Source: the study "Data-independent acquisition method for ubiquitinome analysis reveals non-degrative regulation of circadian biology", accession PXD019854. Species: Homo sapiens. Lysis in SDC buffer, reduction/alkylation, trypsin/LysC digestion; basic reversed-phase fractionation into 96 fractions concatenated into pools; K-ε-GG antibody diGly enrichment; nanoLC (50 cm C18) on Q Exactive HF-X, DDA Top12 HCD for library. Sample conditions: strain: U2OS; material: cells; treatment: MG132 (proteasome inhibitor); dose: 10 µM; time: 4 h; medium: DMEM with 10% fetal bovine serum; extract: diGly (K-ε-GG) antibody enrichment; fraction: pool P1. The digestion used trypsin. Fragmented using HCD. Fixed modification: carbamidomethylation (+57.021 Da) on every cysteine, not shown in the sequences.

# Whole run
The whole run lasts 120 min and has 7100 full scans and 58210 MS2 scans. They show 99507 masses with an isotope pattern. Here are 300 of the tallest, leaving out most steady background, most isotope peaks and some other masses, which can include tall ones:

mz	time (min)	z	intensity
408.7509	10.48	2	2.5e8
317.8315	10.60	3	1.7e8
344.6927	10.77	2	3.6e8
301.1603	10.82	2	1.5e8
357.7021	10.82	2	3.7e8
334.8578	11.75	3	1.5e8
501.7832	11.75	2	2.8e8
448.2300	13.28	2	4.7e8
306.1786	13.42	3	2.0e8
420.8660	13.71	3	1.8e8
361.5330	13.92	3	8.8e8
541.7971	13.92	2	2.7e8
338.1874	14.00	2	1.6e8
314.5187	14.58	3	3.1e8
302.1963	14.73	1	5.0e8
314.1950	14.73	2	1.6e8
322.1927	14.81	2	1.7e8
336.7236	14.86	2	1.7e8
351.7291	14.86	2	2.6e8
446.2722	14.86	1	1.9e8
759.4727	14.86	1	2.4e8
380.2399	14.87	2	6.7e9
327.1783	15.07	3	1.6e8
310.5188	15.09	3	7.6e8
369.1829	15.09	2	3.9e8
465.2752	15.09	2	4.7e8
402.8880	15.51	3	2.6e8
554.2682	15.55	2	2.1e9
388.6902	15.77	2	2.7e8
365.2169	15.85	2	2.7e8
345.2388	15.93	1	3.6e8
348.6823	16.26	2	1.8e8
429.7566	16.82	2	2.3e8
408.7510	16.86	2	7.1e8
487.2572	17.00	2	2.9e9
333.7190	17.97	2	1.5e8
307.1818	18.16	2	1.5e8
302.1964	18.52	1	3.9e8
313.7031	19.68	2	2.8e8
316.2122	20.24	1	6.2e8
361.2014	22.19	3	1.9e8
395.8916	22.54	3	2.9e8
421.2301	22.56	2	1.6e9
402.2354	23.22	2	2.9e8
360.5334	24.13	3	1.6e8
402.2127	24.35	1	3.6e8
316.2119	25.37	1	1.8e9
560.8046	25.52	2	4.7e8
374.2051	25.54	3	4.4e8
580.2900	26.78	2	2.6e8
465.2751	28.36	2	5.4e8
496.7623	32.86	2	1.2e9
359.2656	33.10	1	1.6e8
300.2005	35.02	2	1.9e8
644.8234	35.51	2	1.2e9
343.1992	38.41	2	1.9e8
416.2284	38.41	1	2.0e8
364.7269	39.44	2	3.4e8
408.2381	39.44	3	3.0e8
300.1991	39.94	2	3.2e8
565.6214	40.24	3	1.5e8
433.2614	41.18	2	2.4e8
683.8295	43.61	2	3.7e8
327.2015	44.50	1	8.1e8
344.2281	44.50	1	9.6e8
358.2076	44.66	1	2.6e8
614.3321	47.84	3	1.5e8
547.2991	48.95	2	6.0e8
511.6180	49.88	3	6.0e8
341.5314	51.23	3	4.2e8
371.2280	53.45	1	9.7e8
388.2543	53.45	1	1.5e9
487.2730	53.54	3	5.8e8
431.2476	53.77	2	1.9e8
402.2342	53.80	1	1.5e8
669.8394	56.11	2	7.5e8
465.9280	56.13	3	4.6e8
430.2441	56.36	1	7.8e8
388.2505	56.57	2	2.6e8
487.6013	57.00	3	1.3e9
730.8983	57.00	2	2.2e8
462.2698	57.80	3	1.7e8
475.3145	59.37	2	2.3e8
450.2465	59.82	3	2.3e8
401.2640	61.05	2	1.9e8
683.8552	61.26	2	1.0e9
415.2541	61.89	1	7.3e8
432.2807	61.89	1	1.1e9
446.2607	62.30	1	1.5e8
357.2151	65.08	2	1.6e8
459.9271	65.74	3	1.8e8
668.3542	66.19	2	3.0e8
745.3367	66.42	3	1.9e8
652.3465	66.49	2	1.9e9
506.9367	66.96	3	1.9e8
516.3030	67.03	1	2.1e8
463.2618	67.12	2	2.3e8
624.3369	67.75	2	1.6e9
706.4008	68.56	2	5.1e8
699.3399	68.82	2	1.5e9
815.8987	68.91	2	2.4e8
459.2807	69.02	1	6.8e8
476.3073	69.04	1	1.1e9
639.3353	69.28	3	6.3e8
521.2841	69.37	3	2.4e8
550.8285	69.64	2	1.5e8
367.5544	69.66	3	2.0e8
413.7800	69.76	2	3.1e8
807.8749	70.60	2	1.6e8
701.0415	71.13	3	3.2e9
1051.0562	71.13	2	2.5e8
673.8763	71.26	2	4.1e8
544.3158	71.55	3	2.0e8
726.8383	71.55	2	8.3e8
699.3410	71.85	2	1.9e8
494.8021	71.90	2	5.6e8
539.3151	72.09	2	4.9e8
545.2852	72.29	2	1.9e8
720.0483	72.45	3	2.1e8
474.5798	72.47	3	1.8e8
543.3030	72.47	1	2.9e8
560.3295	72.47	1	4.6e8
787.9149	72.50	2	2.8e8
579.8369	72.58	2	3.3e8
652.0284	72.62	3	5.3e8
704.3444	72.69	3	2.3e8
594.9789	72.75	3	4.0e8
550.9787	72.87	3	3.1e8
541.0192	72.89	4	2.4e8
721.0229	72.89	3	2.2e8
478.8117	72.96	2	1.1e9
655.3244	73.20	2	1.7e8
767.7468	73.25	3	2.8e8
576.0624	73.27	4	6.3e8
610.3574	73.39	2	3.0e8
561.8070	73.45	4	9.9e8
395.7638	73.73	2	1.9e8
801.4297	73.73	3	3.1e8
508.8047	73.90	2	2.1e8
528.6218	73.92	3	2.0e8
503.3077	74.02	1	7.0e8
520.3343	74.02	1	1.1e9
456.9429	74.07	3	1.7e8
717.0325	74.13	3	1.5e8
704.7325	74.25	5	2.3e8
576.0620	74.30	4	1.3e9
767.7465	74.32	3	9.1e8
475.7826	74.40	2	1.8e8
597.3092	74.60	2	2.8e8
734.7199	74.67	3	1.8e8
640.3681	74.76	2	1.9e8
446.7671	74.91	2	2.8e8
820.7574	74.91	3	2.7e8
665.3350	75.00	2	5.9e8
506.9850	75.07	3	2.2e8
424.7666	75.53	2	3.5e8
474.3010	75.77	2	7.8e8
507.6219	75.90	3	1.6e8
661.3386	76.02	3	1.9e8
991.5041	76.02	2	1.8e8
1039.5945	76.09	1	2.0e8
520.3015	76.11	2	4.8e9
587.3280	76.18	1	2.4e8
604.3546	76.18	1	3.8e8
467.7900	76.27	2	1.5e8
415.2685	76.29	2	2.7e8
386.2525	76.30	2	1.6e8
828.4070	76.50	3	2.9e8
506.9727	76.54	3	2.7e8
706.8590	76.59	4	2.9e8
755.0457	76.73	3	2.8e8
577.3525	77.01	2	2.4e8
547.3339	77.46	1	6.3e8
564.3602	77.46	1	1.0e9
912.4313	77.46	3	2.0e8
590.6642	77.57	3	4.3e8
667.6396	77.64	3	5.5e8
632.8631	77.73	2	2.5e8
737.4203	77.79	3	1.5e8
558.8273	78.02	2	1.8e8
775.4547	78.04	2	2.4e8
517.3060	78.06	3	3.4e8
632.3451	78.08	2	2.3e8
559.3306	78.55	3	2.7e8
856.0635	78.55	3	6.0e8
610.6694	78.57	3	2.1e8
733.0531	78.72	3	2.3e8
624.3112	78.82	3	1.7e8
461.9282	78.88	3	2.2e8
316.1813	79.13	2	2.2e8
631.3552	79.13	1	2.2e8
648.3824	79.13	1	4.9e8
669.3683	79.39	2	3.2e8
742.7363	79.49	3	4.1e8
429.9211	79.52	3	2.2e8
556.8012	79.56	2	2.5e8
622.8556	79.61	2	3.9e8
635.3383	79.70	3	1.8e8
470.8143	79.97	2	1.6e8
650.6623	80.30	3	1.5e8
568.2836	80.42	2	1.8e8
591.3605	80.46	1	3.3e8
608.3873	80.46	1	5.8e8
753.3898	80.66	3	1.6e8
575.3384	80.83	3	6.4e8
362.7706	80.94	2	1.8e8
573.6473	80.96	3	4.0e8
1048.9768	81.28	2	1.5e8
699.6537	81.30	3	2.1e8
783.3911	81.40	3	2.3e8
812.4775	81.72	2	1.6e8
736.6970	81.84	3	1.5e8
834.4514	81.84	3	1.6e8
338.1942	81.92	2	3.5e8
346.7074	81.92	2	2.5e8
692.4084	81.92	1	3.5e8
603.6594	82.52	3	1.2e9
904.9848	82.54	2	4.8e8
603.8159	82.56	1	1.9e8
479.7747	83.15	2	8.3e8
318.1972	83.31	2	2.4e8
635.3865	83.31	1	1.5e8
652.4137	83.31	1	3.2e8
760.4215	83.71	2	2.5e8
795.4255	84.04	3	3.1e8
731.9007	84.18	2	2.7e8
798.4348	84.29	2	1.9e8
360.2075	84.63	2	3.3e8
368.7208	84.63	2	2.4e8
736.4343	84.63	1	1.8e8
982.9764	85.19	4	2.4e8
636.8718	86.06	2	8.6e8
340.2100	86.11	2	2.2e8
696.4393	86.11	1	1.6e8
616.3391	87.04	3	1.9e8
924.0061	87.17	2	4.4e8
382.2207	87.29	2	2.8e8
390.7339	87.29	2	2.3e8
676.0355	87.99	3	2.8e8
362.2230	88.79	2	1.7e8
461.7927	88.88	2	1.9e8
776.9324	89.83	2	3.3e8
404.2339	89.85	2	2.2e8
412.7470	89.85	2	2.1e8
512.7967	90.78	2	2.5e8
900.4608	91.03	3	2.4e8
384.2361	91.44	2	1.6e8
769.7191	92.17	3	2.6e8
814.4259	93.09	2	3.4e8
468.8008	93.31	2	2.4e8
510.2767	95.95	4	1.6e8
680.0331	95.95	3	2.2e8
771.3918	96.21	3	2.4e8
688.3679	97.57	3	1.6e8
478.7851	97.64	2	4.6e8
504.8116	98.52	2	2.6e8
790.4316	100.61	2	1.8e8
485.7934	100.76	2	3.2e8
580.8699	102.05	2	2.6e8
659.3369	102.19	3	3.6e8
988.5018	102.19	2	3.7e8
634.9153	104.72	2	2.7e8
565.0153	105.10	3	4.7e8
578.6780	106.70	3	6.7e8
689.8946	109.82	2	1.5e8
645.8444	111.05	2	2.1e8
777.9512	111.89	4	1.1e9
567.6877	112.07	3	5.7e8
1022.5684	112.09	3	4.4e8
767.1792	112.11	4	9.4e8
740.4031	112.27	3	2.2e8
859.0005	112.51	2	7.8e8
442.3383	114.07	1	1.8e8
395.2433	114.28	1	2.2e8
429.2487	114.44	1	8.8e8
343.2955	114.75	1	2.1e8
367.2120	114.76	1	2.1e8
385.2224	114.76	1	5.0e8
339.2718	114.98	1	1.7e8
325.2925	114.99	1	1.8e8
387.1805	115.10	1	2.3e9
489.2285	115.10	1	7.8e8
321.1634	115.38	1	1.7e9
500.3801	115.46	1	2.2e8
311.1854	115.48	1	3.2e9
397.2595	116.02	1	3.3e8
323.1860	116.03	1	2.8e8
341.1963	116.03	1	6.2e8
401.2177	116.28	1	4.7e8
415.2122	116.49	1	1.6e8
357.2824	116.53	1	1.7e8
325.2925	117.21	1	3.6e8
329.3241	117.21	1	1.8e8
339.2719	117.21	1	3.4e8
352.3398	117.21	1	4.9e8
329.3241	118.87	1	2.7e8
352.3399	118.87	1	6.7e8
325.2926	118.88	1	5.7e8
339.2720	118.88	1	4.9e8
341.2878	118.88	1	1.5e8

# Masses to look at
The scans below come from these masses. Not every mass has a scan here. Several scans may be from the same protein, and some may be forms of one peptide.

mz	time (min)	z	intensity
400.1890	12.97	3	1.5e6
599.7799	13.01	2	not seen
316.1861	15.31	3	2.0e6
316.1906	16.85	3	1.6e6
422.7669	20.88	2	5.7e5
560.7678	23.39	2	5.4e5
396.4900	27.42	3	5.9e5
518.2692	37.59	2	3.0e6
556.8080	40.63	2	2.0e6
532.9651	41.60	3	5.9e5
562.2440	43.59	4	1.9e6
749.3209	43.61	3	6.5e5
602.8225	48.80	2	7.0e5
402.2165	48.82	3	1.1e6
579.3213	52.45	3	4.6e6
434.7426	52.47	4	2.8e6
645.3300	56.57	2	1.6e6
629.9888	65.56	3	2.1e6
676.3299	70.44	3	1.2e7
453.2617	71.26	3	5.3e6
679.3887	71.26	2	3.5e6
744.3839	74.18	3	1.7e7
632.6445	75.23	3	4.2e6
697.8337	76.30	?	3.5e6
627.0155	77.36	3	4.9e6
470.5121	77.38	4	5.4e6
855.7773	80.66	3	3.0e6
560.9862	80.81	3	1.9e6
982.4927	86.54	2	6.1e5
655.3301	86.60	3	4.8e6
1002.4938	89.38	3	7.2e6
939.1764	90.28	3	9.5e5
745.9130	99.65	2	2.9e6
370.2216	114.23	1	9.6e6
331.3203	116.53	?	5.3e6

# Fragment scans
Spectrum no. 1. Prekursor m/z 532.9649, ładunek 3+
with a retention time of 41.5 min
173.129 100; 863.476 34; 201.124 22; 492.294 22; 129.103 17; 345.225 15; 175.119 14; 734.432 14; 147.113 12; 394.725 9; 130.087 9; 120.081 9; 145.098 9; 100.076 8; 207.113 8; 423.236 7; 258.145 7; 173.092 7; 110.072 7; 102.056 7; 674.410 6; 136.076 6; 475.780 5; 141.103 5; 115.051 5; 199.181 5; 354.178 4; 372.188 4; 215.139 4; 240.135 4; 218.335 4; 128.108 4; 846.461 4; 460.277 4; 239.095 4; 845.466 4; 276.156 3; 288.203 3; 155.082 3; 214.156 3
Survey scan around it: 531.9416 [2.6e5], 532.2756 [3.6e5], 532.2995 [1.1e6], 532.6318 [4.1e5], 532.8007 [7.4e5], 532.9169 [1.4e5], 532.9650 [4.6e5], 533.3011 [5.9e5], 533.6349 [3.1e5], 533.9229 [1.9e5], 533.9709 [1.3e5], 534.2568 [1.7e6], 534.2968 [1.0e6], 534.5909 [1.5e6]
Candidate: ATEK(gg)QHITLALEK via the M+1 peak
Est. probability: 0.90
Also possible: none in contention
Peak labels: 147.113 y1, 276.156 y2, 460.277 y4, 674.410 y6, 173.092 b2, 129.103 y1-H2O, 130.087 y1-NH3, 258.145 y2-H2O, 155.082 b2-H2O, 145.098 a2, 102.056 imm(E), 110.072 imm(H)

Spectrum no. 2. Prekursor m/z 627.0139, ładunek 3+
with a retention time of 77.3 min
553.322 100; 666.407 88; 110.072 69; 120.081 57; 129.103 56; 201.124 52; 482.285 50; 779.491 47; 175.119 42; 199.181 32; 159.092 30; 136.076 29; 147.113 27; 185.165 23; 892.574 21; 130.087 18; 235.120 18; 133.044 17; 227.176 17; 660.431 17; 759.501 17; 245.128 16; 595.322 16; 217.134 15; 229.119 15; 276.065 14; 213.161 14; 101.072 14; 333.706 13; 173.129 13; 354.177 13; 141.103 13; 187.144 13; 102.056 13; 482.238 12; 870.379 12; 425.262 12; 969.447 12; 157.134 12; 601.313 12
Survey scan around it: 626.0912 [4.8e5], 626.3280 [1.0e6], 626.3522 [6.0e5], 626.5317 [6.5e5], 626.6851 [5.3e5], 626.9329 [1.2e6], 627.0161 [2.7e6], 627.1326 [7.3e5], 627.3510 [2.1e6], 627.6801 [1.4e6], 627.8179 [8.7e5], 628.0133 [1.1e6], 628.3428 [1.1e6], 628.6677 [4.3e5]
Candidate: EK(gg)QLCDVLLIAGHLR
Est. probability: 0.99
Also possible: none in contention
Peak labels: 175.119 y1, 425.262 y3, 482.285 y4, 553.322 y5, 666.407 y6, 333.706 y6(2+), 779.491 y7, 892.574 y8, 354.177 b2-H2O, 482.238 b3-H2O, 595.322 b4-H2O, 870.379 b6-H2O, 969.447 b7-H2O, 102.056 a1, 185.165 internal-VL-CO, 199.181 internal-LL-CO, 213.161 internal-VL, 227.176 internal-LL, 276.065 internal-CD, 101.072 imm(Q), 110.072 imm(H), 133.044 imm(C(cam))

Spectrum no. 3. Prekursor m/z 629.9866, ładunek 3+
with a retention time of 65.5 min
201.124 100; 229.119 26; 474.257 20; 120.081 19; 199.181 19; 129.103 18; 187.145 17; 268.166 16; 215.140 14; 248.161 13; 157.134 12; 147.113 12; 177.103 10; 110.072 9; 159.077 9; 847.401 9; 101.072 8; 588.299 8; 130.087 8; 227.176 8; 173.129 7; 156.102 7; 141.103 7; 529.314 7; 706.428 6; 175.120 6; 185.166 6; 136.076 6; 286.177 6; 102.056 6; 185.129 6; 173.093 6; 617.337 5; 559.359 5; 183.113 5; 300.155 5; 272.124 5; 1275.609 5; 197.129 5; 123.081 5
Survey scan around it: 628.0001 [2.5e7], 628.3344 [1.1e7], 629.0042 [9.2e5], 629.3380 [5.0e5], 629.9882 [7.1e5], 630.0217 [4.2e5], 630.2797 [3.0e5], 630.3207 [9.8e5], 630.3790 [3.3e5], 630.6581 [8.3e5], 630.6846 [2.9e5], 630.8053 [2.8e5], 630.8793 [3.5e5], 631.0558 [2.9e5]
Candidate: DIATIVADK(gg)CVNPETK
Est. probability: 0.99
Also possible: none in contention
Peak labels: 147.113 y1, 248.161 y2, 474.257 y4, 588.299 y5, 847.401 y7, 1275.609 y10, 229.119 b2, 300.155 b3, 129.103 y1-H2O, 130.087 y1-NH3, 201.124 a2, 157.134 internal-IA-CO, 173.093 internal-AT, 185.129 internal-IA, 187.145 internal-TI-CO, 197.129 internal-TI-H2O, 215.140 internal-TI, 268.166 internal-IAT-H2O, 286.177 internal-IAT, 102.056 imm(E)

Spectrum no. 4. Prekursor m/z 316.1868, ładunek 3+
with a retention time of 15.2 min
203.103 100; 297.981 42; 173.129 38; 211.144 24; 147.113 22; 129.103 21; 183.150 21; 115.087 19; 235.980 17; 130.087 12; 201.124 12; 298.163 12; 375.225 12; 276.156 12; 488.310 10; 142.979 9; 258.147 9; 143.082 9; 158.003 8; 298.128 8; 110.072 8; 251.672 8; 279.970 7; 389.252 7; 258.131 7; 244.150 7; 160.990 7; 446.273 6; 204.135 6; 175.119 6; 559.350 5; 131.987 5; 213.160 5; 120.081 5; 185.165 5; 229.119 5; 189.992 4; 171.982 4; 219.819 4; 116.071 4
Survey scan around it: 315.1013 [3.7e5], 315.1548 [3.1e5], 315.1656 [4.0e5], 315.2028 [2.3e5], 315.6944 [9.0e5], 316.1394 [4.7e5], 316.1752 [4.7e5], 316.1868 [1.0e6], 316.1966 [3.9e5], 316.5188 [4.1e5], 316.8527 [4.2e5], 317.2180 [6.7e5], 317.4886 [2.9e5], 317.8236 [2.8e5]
Candidate: KQMAVK(gg)K
Est. probability: 0.45
Also possible: AMIEKLGGK (confidence 0.10)
More than one peptide fits the precursor and some of the fragments.
Peak labels for the first candidate: 147.113 y1, 389.252 y2, 488.310 y3, 559.350 y4, 129.103 y1-H2O, 130.087 y1-NH3

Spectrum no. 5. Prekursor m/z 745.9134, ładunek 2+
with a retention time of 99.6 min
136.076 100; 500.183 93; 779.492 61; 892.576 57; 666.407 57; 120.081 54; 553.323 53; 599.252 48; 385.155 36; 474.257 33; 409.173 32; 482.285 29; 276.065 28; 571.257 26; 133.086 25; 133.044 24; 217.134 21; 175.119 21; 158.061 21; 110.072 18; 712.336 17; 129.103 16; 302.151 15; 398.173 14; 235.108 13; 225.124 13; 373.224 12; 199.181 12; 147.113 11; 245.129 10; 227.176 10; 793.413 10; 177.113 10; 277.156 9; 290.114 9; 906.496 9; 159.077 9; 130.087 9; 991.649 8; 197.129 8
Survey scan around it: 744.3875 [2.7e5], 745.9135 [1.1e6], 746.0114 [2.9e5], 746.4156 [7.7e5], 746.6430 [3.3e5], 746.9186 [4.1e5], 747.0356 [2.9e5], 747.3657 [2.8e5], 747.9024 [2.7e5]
Relative to scan 2, this peptide measures about 388.21 Da lighter. Shared peaks include that scan's y1, y4, y5, y6, y7 and y8.
Candidate: (pyro)-QLCDVLLIAGHLR
Est. probability: 0.99
Also possible: none in contention
Peak labels: 175.119 y1, 482.285 y4, 553.323 y5, 666.407 y6, 779.492 y7, 892.576 y8, 991.649 y9, 225.124 b2, 385.155 b3, 500.183 b4, 599.252 b5, 712.336 b6, 197.129 a2, 571.257 a5, 199.181 internal-LL-CO, 227.176 internal-LL, 276.065 internal-CD, 110.072 imm(H), 133.044 imm(C(cam))

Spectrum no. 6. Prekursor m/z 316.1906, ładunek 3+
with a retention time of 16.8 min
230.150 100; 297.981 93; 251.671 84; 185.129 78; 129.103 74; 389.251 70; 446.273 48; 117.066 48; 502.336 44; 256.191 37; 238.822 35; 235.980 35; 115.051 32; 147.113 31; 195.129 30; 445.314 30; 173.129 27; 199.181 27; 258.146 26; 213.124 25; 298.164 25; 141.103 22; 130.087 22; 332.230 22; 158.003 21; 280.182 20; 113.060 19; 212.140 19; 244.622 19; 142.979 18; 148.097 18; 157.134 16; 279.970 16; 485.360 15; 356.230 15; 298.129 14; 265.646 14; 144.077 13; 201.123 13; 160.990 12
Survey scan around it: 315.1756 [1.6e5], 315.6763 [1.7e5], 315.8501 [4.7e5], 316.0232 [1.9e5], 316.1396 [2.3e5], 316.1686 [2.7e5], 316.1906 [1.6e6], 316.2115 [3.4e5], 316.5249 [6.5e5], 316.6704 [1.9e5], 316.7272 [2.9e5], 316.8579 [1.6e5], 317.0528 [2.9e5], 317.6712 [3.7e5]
Candidate: no peptide assigned

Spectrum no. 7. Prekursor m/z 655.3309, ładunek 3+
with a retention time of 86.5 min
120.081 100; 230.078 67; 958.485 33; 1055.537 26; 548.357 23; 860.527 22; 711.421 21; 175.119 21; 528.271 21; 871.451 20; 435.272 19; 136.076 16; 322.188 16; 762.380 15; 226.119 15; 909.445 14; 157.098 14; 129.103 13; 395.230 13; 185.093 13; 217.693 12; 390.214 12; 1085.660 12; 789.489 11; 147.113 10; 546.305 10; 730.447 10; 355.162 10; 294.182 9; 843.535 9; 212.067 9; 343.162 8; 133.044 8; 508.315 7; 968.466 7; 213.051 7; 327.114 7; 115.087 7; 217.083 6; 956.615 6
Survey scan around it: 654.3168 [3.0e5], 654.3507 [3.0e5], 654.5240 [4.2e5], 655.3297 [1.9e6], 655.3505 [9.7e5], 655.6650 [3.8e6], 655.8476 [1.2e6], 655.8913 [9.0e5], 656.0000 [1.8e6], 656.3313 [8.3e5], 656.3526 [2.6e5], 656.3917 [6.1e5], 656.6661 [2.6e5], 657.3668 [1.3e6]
Candidate: K(gg)FGVTDFPSCYLLFR
Est. probability: 0.99
Also possible: none in contention
Peak labels: 175.119 y1, 322.188 y2, 435.272 y3, 548.357 y4, 711.421 y5, 871.451 y6, 958.485 y7, 1055.537 y8, 528.271 y8(2+), 390.214 b2, 546.305 b4, 762.380 b6, 909.445 b7, 129.103 internal-GV-CO, 157.098 internal-GV, 185.093 internal-PS, 217.083 internal-TD, 120.081 imm(F), 133.044 imm(C(cam)), 136.076 imm(Y)

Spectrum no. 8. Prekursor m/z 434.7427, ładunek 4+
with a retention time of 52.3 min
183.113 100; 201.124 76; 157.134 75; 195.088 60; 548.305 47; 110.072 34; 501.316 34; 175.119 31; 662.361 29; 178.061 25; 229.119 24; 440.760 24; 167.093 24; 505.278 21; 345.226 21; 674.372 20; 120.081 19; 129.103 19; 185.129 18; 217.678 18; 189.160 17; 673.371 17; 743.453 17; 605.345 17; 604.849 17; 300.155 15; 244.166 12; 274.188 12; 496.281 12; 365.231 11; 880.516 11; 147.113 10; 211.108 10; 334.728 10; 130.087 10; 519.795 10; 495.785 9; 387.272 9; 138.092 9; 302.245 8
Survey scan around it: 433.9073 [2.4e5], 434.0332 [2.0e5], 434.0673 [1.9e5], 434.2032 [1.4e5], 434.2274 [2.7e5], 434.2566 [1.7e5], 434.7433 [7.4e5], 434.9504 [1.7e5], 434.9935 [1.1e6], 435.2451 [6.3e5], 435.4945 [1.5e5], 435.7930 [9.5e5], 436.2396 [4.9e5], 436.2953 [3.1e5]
Candidate: EVALDLSQHK(gg)GVAVR
Est. probability: 0.99
Also possible: none in contention
Peak labels: 175.119 y1, 274.188 y2, 345.226 y3, 501.316 y5, 743.453 y6, 880.516 y7, 440.760 y7(2+), 548.305 y9(2+), 604.849 y10(2+), 662.361 y11(2+), 229.119 b2, 300.155 b3, 496.281 y8-NH3(2+), 211.108 b2-H2O, 201.124 a2, 157.134 internal-AL-CO, 185.129 internal-AL, 110.072 imm(H), 605.345 y10(2+) iso1

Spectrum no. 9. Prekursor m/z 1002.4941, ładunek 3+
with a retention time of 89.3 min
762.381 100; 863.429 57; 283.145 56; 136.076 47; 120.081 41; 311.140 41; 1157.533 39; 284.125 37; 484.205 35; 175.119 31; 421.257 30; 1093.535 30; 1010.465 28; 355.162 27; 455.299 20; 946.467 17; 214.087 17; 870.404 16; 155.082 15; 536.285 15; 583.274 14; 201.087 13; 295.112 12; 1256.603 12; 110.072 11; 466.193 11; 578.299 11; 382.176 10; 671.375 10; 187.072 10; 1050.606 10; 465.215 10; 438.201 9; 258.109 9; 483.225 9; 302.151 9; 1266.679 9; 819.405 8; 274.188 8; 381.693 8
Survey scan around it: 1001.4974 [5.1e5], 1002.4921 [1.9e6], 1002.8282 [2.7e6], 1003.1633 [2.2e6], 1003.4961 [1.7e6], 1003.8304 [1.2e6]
Candidate: YFATLK(gg)VISEPGEAEVFM(ox)TPEDFVR
Est. probability: 0.99
Also possible: none in contention
Peak labels: 175.119 y1, 274.188 y2, 421.257 y3, 536.285 y4, 762.381 y6, 381.693 y6(2+), 863.429 y7, 1010.465 y8, 1157.533 y9, 1256.603 y10, 870.404 y15(2+), 311.140 b2, 382.176 b3, 483.225 b4, 1050.606 b8, 1266.679 b10, 946.467 y8-CH4SO, 1093.535 y9-CH4SO, 465.215 b4-H2O, 578.299 b5-H2O, 283.145 a2, 155.082 internal-PG, 187.072 internal-GE, 201.087 internal-EA, 258.109 internal-GEA, 284.125 internal-EPG, 295.112 internal-FM(ox), 355.162 internal-PGEA, 455.299 internal-LK(gg)V, 484.205 internal-PGEAE, 583.274 internal-PGEAEV, 120.081 imm(F), 136.076 imm(Y)

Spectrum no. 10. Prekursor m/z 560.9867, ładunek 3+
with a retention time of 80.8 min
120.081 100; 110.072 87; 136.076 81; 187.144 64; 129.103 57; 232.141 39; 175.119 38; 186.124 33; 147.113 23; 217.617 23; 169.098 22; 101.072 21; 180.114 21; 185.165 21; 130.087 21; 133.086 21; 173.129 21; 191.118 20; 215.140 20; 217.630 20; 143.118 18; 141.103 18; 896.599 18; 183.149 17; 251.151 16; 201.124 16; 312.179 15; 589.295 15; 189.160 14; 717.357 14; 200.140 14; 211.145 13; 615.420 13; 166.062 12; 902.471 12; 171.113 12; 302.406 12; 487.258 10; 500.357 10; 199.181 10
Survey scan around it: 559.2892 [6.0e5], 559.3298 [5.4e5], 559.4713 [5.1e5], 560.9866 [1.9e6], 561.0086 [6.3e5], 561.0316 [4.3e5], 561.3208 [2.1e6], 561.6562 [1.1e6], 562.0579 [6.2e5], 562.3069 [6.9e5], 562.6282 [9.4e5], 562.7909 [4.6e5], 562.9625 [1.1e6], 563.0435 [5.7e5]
Candidate: no peptide assigned

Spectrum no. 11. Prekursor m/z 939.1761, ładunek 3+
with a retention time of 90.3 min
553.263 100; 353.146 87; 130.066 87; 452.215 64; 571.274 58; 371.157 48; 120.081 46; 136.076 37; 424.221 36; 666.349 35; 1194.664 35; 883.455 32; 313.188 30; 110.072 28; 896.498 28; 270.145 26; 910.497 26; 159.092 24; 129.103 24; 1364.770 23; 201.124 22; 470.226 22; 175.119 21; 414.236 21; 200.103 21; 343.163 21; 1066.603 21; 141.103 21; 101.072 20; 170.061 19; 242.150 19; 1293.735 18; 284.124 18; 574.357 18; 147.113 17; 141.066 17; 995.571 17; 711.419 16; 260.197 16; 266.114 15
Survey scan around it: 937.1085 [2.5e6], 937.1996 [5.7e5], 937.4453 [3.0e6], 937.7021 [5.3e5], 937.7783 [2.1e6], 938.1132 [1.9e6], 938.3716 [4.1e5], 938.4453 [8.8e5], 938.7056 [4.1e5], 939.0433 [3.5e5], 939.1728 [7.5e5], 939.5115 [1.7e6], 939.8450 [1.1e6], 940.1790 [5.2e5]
Candidate: (pyro)-QTASVTLQAIAAQNAAVQAVNAHSNILK
Est. probability: 0.99
Also possible: none in contention
Peak labels: 147.113 y1, 260.197 y2, 574.357 y5, 711.419 y6, 896.498 y8, 995.571 y9, 1066.603 y10, 1194.664 y11, 1293.735 y12, 1364.770 y13, 910.497 y18(2+), 284.124 b3, 371.157 b4, 470.226 b5, 571.274 b6, 883.455 b9, 129.103 y1-H2O, 266.114 b3-H2O, 353.146 b4-H2O, 452.215 b5-H2O, 553.263 b6-H2O, 666.349 b7-H2O, 343.163 a4, 200.103 internal-QA, 201.124 internal-VT, 242.150 internal-LQ, 313.188 internal-LQA, 414.236 internal-TLQA, 101.072 imm(Q), 110.072 imm(H)

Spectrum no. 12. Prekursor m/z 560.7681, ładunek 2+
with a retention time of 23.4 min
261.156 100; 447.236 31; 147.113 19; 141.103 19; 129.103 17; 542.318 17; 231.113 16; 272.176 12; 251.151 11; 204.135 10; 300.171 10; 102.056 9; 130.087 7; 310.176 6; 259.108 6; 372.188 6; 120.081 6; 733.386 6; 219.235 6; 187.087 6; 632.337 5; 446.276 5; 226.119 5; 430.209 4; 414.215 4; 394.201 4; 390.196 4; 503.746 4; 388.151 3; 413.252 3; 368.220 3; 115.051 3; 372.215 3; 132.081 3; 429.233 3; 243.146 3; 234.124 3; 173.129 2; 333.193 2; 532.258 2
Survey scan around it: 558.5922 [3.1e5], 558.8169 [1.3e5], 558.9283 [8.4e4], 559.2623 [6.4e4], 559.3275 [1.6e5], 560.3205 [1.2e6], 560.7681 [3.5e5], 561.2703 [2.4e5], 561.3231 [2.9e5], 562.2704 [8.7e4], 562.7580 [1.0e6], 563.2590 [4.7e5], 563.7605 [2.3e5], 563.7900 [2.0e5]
Candidate: (pyro)-QFETK(gg)ENK
Est. probability: 0.99
Also possible: none in contention
Peak labels: 147.113 y1, 261.156 y2, 390.196 y3, 632.337 y4, 733.386 y5, 259.108 b2, 388.151 b3, 129.103 y1-H2O, 130.087 y1-NH3, 243.146 y2-H2O, 372.188 y3-H2O, 231.113 a2, 102.056 imm(E), 120.081 imm(F)

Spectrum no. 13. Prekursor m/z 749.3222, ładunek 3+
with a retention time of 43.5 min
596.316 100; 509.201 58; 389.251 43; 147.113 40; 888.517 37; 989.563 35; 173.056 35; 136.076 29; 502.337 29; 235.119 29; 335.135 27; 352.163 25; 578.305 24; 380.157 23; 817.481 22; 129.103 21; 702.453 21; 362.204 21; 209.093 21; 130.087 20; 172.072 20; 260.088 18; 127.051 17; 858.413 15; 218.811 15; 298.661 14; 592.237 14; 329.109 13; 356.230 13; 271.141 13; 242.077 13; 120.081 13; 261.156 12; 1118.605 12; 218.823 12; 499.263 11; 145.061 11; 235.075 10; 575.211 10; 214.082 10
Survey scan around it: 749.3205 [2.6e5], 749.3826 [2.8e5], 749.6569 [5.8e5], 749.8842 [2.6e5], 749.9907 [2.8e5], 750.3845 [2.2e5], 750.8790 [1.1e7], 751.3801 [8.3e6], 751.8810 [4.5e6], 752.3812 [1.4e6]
Candidate: DGSSCLK(gg)SM(ox)EYFDPHTNK
Est. probability: 0.90
Also possible: none in contention
Peak labels: 147.113 y1, 261.156 y2, 362.204 y3, 499.263 y4, 596.316 y5, 298.661 y5(2+), 858.413 y7, 173.056 b2, 260.088 b3, 129.103 y1-H2O, 130.087 y1-NH3, 578.305 y5-H2O, 242.077 b3-H2O, 329.109 b4-H2O, 145.061 a2, 235.075 internal-SM(ox), 235.119 internal-PH, 356.230 internal-LK(gg), 120.081 imm(F), 136.076 imm(Y)

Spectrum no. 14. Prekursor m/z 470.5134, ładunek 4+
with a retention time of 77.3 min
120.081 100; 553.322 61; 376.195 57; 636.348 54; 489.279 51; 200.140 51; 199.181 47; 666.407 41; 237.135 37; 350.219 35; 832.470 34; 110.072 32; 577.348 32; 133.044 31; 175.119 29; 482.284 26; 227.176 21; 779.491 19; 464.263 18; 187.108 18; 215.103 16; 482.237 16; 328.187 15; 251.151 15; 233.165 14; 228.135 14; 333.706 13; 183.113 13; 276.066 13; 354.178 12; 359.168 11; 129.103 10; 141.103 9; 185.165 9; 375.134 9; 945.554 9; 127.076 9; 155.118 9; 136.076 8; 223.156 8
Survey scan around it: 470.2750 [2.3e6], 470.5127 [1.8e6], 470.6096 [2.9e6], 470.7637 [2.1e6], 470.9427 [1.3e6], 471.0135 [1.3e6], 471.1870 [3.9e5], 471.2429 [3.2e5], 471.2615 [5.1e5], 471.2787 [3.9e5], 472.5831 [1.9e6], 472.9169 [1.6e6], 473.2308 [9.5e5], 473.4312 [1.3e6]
The same neutral mass as scan 2, in a different charge state and at about the same time. Shared peaks include scan 2's y1, y4, y5, y6, y6(2+) and y7.
Candidate: EK(gg)QLCDVLLIAGHLR
Est. probability: 0.90
Also possible: none in contention
Peak labels: 175.119 y1, 482.284 y4, 553.322 y5, 666.407 y6, 333.706 y6(2+), 779.491 y7, 354.178 b2-H2O, 482.237 b3-H2O, 328.187 internal-DVL, 375.134 internal-CDV, 110.072 imm(H), 133.044 imm(C(cam))
Apparently also in the isolation window: NIVHLPVFLNSR, charge 3, m/z 470.28; its peaks: 228.135 b2, 376.195 y3, 464.263 b4, 489.279 y4, 577.348 b5, 636.348 y5, 832.470 y7, 945.554 y8

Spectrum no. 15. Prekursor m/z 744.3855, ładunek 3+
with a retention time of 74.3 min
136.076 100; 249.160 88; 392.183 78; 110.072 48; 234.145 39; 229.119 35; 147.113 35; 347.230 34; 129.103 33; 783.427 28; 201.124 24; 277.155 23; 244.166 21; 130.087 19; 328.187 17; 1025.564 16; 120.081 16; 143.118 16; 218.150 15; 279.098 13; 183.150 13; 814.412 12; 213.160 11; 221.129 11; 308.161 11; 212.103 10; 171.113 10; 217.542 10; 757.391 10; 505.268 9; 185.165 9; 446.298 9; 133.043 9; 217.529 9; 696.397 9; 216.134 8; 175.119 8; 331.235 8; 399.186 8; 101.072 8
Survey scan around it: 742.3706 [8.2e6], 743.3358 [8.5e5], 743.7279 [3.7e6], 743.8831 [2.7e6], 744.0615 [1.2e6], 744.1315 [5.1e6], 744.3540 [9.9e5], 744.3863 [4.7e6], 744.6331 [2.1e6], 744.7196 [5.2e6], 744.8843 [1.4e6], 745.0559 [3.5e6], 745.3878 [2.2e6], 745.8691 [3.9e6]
Candidate: LYDLVAGSNCLK(gg)SSYVLSK
Est. probability: 0.99
Also possible: none in contention
Peak labels: 147.113 y1, 234.145 y2, 347.230 y3, 446.298 y4, 696.397 y6, 783.427 y7, 1025.564 y8, 814.412 y14(2+), 277.155 b2, 392.183 b3, 505.268 b4, 129.103 y1-H2O, 130.087 y1-NH3, 216.134 y2-H2O, 249.160 a2, 143.118 internal-VA-CO, 171.113 internal-VA, 185.165 internal-LV-CO, 201.124 internal-LS, 213.160 internal-LV, 229.119 internal-DL, 279.098 internal-YD, 328.187 internal-DLV, 133.043 imm(C(cam)), 136.076 imm(Y)

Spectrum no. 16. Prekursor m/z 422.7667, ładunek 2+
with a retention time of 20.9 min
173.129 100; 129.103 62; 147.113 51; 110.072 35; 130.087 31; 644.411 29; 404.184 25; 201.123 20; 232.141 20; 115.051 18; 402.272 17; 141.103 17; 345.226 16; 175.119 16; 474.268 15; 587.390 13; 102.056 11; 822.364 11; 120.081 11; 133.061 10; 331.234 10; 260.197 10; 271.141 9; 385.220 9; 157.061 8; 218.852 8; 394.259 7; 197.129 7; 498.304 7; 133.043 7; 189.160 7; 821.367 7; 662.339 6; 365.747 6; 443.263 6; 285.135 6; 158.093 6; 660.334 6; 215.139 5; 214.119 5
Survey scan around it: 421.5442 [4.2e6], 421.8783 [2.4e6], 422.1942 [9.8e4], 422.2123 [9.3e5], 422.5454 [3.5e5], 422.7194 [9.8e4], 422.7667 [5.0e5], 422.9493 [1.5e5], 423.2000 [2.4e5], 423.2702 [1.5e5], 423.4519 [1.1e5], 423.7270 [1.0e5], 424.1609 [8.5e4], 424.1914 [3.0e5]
Candidate: SLK(gg)AALK
Est. probability: 0.45
Also possible: SIK(gg)AAIK (confidence 0.45)
The I/L forms fit the peaks equally well.
Peak labels for the first candidate: 147.113 y1, 260.197 y2, 331.234 y3, 402.272 y4, 644.411 y5, 201.123 b2, 443.263 b3, 129.103 y1-H2O, 130.087 y1-NH3, 173.129 a2, 385.220 internal-K(gg)AA, 498.304 internal-LK(gg)AA

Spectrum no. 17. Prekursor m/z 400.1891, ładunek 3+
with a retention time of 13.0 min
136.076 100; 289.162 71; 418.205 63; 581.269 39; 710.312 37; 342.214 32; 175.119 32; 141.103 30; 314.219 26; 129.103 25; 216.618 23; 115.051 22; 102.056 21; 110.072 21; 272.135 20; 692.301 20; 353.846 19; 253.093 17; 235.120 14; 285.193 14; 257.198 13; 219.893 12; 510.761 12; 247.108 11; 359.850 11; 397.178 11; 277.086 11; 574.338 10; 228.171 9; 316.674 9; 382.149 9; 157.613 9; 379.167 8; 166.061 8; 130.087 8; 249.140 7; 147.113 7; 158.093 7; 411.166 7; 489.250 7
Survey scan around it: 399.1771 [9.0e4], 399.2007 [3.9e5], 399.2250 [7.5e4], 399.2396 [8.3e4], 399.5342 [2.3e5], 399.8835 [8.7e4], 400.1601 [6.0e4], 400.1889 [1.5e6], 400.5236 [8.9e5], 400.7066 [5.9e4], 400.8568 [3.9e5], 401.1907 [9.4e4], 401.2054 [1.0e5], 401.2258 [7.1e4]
Candidate: K(gg)VM(ox)EYENR
Est. probability: 0.99
Also possible: none in contention
Peak labels: 175.119 y1, 289.162 y2, 418.205 y3, 581.269 y4, 710.312 y5, 342.214 b2, 489.250 b3, 158.093 y1-NH3, 272.135 y2-NH3, 692.301 y5-H2O, 314.219 a2, 277.086 internal-M(ox)E, 102.056 imm(E), 136.076 imm(Y)

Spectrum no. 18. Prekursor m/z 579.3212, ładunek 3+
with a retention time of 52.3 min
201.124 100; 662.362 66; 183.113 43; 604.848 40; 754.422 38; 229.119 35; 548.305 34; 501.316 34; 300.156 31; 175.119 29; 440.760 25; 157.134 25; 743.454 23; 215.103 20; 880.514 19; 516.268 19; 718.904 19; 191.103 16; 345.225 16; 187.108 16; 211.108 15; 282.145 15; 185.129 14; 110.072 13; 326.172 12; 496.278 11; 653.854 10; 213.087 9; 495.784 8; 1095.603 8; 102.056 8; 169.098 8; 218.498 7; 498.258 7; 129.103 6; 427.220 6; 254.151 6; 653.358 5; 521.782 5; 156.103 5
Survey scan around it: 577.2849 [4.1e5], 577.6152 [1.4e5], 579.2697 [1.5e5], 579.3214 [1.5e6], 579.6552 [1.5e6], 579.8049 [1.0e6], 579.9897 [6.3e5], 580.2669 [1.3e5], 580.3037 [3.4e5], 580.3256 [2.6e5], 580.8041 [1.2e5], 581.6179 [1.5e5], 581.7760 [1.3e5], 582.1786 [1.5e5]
The same neutral mass as scan 8, in a different charge state and at about the same time. The peaks in common include that scan's y3, y5, y6, y7, y7(2+), y9(2+), y10(2+) and y11(2+).
Candidate: EVALDLSQHK(gg)GVAVR
Est. probability: 0.99
Also possible: none in contention
Peak labels: 175.119 y1, 345.225 y3, 501.316 y5, 743.454 y6, 880.514 y7, 440.760 y7(2+), 1095.603 y9, 548.305 y9(2+), 604.848 y10(2+), 662.362 y11(2+), 718.904 y12(2+), 754.422 y13(2+), 229.119 b2, 300.156 b3, 496.278 y8-NH3(2+), 653.358 y11-H2O(2+), 653.854 y11-NH3(2+), 211.108 b2-H2O, 282.145 b3-H2O, 102.056 a1, 201.124 a2, 157.134 internal-AL-CO, 185.129 internal-AL, 110.072 imm(H)

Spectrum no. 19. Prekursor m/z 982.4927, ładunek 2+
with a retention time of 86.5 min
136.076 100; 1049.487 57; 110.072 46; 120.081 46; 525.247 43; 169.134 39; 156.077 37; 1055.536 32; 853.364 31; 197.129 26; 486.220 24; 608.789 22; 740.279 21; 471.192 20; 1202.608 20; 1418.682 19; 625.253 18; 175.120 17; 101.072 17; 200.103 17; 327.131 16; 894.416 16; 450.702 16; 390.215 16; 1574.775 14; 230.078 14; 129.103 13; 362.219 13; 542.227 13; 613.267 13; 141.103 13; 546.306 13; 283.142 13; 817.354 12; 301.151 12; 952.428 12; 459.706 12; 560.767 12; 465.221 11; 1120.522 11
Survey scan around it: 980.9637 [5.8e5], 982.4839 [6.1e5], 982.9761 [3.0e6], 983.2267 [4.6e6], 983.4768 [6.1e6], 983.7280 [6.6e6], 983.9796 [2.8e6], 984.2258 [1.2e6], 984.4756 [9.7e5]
Same neutral mass as scan 7, in a different charge state and at about the same time. The peaks in common include that scan's b2, b4, y1 and y8.
Candidate: K(gg)FGVTDFPSCYLLFR
Est. probability: 0.90
Also possible: none in contention
Peak labels: 175.120 y1, 1055.536 y8, 1202.608 y9, 1418.682 y11, 1574.775 y13, 390.215 b2, 546.306 b4, 362.219 a2, 120.081 imm(F), 136.076 imm(Y)

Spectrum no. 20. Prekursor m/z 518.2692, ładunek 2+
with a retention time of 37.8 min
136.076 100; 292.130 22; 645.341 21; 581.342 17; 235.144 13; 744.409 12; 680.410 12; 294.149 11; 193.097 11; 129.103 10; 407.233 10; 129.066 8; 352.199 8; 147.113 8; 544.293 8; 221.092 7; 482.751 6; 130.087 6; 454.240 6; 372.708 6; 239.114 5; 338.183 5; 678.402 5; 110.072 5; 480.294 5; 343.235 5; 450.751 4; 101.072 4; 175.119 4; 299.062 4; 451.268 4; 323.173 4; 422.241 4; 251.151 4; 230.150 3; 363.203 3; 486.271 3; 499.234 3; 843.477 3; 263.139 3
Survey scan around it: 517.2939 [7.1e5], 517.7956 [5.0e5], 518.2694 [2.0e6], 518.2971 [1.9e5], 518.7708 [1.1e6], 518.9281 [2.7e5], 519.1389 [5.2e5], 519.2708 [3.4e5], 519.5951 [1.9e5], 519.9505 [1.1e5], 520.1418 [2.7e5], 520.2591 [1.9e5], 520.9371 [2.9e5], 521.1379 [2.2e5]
Candidate: unknown

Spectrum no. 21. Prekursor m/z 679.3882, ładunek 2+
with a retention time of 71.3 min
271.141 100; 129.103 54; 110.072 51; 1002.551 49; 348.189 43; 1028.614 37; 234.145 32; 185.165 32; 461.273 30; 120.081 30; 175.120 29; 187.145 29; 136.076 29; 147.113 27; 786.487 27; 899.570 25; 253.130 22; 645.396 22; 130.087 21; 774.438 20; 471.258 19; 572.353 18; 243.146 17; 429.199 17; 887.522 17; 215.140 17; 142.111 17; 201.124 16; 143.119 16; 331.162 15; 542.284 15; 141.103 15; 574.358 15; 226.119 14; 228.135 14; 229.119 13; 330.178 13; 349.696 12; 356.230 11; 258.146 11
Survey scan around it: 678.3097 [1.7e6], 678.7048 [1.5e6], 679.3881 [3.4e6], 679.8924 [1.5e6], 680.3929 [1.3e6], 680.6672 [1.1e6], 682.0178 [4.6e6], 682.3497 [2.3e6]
Candidate: LK(gg)DLEALLNSK
Est. probability: 0.99
Also possible: none in contention
Peak labels: 147.113 y1, 234.145 y2, 348.189 y3, 461.273 y4, 574.358 y5, 645.396 y6, 774.438 y7, 887.522 y8, 1002.551 y9, 356.230 b2, 471.258 b3, 129.103 y1-H2O, 130.087 y1-NH3, 330.178 y3-H2O, 331.162 y3-NH3, 429.199 internal-DLEA

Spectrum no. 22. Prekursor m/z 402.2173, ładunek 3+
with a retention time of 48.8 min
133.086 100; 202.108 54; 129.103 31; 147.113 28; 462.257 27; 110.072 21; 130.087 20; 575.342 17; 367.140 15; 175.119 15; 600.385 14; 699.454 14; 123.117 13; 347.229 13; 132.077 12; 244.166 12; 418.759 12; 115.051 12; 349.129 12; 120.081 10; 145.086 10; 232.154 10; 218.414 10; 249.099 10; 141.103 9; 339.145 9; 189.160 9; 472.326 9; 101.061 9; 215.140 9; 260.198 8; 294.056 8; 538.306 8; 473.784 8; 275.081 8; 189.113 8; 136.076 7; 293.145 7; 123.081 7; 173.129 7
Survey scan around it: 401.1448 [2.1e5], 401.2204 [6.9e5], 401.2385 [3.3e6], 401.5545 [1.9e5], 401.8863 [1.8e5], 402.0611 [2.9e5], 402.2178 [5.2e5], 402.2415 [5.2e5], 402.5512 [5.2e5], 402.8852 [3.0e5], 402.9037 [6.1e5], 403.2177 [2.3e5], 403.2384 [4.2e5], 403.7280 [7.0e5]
Candidate: NCK(gg)LLDSLK
Est. probability: 0.99
Also possible: none in contention
Peak labels: 147.113 y1, 260.198 y2, 347.229 y3, 462.257 y4, 575.342 y5, 275.081 b2, 129.103 y1-H2O, 130.087 y1-NH3

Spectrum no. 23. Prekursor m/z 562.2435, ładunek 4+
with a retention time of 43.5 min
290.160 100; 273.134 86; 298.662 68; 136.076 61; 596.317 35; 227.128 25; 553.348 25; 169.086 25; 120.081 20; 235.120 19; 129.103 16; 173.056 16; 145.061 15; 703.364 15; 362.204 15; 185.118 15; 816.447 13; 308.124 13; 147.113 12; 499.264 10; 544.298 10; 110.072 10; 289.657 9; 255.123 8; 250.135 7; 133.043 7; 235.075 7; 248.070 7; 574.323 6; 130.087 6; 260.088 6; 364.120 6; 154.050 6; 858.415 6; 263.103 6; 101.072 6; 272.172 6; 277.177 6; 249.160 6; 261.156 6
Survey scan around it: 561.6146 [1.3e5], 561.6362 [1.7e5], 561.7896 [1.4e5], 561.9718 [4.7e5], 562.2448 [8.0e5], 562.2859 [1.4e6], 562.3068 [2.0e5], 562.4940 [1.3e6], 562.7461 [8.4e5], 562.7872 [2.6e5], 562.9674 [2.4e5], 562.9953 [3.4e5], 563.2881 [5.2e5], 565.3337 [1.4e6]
Same neutral mass as scan 13, in a different charge state and at about the same time. Shared peaks include scan 13's b3, y1, y2, y3, y4, y5, y5(2+) and y7.
Candidate: DGSSCLK(gg)SM(ox)EYFDPHTNK
Est. probability: 0.90
Also possible: none in contention
Peak labels: 147.113 y1, 261.156 y2, 362.204 y3, 499.264 y4, 250.135 y4(2+), 596.317 y5, 298.662 y5(2+), 858.415 y7, 173.056 b2, 260.088 b3, 129.103 y1-H2O, 130.087 y1-NH3, 289.657 y5-H2O(2+), 145.061 a2, 235.075 internal-SM(ox), 235.120 internal-PH, 248.070 internal-SC, 263.103 internal-FD, 364.120 internal-SM(ox)E, 110.072 imm(H), 120.081 imm(F), 133.043 imm(C(cam)), 136.076 imm(Y)

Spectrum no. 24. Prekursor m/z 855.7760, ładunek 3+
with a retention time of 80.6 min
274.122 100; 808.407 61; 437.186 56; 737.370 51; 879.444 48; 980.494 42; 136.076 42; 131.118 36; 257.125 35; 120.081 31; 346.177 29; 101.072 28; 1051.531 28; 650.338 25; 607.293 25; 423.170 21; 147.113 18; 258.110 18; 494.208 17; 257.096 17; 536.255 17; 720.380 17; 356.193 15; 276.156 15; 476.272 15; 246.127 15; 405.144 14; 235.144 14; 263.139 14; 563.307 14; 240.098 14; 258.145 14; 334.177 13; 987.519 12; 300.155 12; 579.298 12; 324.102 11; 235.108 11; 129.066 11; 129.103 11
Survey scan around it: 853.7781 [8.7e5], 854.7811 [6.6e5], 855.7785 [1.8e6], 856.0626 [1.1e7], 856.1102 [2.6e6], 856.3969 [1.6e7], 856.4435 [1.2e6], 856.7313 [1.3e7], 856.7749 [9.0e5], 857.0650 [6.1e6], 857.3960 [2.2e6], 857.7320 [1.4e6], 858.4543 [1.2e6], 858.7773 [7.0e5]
Candidate: no reliable match

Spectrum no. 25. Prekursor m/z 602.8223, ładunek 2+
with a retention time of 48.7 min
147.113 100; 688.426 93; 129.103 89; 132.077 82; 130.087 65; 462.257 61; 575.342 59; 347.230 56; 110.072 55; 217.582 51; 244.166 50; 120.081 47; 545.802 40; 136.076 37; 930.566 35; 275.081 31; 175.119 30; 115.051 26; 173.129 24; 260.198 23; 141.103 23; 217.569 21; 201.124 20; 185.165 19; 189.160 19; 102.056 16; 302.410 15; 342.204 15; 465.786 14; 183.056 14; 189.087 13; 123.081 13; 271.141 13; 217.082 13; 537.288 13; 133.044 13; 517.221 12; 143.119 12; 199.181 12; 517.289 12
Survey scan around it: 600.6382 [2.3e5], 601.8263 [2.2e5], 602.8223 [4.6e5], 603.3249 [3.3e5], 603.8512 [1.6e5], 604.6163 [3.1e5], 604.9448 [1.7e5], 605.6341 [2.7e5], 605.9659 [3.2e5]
Same neutral mass as scan 22, in a different charge state and at about the same time. The peaks in common include scan 22's b2, y1, y2, y3, y4 and y5.
Candidate: NCK(gg)LLDSLK
Est. probability: 0.99
Also possible: none in contention
Peak labels: 147.113 y1, 260.198 y2, 347.230 y3, 462.257 y4, 575.342 y5, 688.426 y6, 930.566 y7, 465.786 y7(2+), 545.802 y8(2+), 275.081 b2, 517.221 b3, 129.103 y1-H2O, 130.087 y1-NH3, 537.288 y8-NH3(2+), 173.129 internal-SL-CO, 201.124 internal-SL, 342.204 internal-LLD, 133.044 imm(C(cam))

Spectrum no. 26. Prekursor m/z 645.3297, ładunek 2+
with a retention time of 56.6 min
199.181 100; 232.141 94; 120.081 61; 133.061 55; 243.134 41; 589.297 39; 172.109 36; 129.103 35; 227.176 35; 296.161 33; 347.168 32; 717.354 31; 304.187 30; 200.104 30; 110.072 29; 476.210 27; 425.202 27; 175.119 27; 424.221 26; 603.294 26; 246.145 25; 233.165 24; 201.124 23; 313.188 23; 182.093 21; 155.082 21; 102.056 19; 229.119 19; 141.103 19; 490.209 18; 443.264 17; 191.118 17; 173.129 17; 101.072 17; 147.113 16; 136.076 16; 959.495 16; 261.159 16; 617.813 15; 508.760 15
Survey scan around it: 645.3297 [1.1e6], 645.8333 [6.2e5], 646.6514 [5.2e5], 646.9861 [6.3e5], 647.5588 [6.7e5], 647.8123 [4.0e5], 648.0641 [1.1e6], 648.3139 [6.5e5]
Candidate: QALEICSK(gg)LN
Est. probability: 0.75
Also possible: none in contention
Peak labels: 133.061 y1, 246.145 y2, 200.104 b2, 313.188 b3, 229.119 y2-NH3, 182.093 b2-H2O, 296.161 b3-NH3, 424.221 b4-H2O, 425.202 b4-NH3, 101.072 a1, 172.109 a2, 443.264 internal-SK(gg)L, 490.209 internal-CSK(gg), 603.294 internal-ICSK(gg), 102.056 imm(E)

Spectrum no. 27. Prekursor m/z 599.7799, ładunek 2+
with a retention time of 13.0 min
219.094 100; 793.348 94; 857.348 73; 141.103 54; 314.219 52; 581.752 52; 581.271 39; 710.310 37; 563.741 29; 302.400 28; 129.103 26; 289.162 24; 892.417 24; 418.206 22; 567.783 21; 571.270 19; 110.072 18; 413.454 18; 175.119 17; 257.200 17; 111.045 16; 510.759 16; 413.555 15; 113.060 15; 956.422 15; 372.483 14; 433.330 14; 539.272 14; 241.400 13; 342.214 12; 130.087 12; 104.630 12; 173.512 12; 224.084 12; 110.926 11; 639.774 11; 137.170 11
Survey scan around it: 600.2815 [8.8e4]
Same neutral mass as scan 17, in a different charge state and at about the same time. The peaks in common include that scan's b2, y1, y2, y3, y4 and y5.
Candidate: K(gg)VM(ox)EYENR
Est. probability: 0.99
Also possible: none in contention
Peak labels: 175.119 y1, 289.162 y2, 418.206 y3, 581.271 y4, 710.310 y5, 857.348 y6, 956.422 y7, 342.214 b2, 793.348 y6-CH4SO, 892.417 y7-CH4SO, 314.219 a2, 567.783 p-CH4SO(2+)

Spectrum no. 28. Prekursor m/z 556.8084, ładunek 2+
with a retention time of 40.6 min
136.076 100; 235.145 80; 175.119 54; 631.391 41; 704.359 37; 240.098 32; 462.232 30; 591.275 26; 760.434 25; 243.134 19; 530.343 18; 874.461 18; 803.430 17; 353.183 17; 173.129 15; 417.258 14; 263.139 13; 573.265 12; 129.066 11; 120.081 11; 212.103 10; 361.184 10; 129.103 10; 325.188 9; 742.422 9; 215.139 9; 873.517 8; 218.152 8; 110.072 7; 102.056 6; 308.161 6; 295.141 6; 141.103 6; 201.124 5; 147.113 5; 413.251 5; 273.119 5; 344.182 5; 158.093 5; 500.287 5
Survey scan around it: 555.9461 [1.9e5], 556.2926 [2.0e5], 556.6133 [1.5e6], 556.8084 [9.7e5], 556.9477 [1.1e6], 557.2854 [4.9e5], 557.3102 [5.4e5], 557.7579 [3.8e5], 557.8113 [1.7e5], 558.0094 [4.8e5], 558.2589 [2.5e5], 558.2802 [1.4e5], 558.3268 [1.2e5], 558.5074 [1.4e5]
Candidate: (pyro)-QQLETLK(gg)R
Est. probability: 0.99
Also possible: none in contention
Peak labels: 175.119 y1, 417.258 y2, 530.343 y3, 631.391 y4, 760.434 y5, 873.517 y6, 240.098 b2, 353.183 b3, 158.093 y1-NH3, 742.422 y5-H2O, 212.103 a2, 325.188 a3, 344.182 internal-LET, 102.056 imm(E)

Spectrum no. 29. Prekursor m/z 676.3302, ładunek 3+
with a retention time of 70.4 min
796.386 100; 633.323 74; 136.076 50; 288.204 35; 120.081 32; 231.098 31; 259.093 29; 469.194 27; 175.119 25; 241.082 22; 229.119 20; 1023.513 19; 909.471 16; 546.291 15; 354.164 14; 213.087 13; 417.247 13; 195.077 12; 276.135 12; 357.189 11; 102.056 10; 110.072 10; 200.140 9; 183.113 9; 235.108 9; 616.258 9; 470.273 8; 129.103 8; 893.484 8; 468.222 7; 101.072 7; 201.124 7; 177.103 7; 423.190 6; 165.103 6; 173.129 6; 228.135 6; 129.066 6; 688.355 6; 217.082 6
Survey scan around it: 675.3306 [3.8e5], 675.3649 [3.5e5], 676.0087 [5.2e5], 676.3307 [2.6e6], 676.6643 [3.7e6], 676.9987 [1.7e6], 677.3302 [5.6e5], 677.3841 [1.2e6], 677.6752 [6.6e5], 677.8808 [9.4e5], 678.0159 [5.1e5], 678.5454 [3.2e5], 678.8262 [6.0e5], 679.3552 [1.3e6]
Candidate: EELDFQK(gg)NIYSEELR
Est. probability: 0.99
Also possible: none in contention
Peak labels: 175.119 y1, 288.204 y2, 417.247 y3, 546.291 y4, 633.323 y5, 796.386 y6, 909.471 y7, 1023.513 y8, 259.093 b2, 688.355 y10-H2O(2+), 241.082 b2-H2O, 354.164 b3-H2O, 469.194 b4-H2O, 616.258 b5-H2O, 102.056 a1, 231.098 a2, 200.140 internal-NI-CO, 201.124 internal-LD-CO, 217.082 internal-SE, 228.135 internal-NI, 229.119 internal-LD, 276.135 internal-FQ, 357.189 internal-K(gg)N, 470.273 internal-K(gg)NI, 101.072 imm(Q), 120.081 imm(F), 136.076 imm(Y)

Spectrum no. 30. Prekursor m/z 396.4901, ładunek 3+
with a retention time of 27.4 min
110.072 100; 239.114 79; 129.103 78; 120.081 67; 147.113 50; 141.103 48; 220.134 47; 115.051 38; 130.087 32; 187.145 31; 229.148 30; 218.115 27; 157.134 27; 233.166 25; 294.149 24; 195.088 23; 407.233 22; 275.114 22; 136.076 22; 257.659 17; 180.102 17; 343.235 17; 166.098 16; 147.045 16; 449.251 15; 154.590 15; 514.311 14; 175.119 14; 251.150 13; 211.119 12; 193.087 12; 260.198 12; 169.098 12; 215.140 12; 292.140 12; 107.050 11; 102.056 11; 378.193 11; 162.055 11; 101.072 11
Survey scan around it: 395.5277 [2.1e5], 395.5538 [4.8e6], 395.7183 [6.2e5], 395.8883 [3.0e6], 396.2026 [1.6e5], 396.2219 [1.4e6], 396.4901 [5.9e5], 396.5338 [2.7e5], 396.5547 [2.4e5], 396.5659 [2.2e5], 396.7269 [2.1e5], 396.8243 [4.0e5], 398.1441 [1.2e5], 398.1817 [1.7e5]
Candidate: no peptide assigned

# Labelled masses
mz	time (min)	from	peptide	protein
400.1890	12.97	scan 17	K(gg)VM(ox)EYENR	MICU1
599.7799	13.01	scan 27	K(gg)VM(ox)EYENR	MICU1
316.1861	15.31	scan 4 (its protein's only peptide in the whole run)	KQMAVK(gg)K (only a guess)	VIP (or a close relative), if the peptide is right (rests on one peptide)
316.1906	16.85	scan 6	unknown	-
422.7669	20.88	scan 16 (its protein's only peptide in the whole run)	SLK(gg)AALK (I or L uncertain)	FANCE (or a close relative) (rests on one peptide)
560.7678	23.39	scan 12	(pyro)-QFETK(gg)ENK	POLR3C
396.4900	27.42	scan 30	unknown	-
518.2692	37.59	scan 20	unknown	-
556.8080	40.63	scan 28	(pyro)-QQLETLK(gg)R	POLR3C
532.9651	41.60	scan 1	ATEK(gg)QHITLALEK via the M+1 peak	IMMT
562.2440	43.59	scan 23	DGSSCLK(gg)SM(ox)EYFDPHTNK	KLHL4
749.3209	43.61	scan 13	DGSSCLK(gg)SM(ox)EYFDPHTNK	KLHL4
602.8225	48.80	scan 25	NCK(gg)LLDSLK	CHD8
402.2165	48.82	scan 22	NCK(gg)LLDSLK	CHD8
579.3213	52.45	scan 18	EVALDLSQHK(gg)GVAVR	QSOX1
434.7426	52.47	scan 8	EVALDLSQHK(gg)GVAVR	QSOX1
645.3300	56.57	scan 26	QALEICSK(gg)LN (uncertain)	NUAK1, if the peptide is right
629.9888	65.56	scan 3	DIATIVADK(gg)CVNPETK	SBDS
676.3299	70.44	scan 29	EELDFQK(gg)NIYSEELR	LMNA
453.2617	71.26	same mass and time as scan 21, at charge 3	LK(gg)DLEALLNSK	LMNA
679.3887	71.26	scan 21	LK(gg)DLEALLNSK	LMNA
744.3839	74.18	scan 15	LYDLVAGSNCLK(gg)SSYVLSK	GPD2
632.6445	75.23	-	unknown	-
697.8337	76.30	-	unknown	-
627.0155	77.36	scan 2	EK(gg)QLCDVLLIAGHLR	KLHL4
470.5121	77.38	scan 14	EK(gg)QLCDVLLIAGHLR	KLHL4
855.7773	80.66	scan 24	unknown	-
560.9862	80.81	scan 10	unknown	-
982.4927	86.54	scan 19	K(gg)FGVTDFPSCYLLFR	QSOX1
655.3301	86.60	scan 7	K(gg)FGVTDFPSCYLLFR	QSOX1
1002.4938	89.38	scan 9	YFATLK(gg)VISEPGEAEVFM(ox)TPEDFVR	MICU1
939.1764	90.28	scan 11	(pyro)-QTASVTLQAIAAQNAAVQAVNAHSNILK	IMMT
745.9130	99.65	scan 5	(pyro)-QLCDVLLIAGHLR	KLHL4
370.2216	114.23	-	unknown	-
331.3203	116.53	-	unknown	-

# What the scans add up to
- Scans 1 and 11: 2 peptides of MICOS complex subunit MIC60 (IMMT, Q16891). These scans cover residues 230-257 and 424-436 of its 758 residues.
- Scans 2, 5, 13, 14 and 23: 3 peptides of Kelch-like protein 4 (KLHL4, Q9C0H6). These scans cover residues 178-192 and 579-596 of its 718 residues.
- Scans 7, 8, 18 and 19: 2 peptides of Sulfhydryl oxidase 1 (QSOX1, O00391). These scans cover residues 202-216 and 228-242 of its 747 residues.
- Scans 9, 17 and 27: 2 peptides of Calcium uptake protein 1, mitochondrial (MICU1, Q9BPX6). These scans cover residues 110-117 and 130-154 of its 476 residues.
- Scans 12 and 28: 2 peptides of DNA-directed RNA polymerase III subunit RPC3 (POLR3C, Q9BUI4). These scans cover residues 451-458 and 497-504 of its 534 residues.
- Scans 21 and 29: 2 peptides of Prelamin-A/C (LMNA, P02545). These scans cover residues 134-144 and 202-216 of its 664 residues.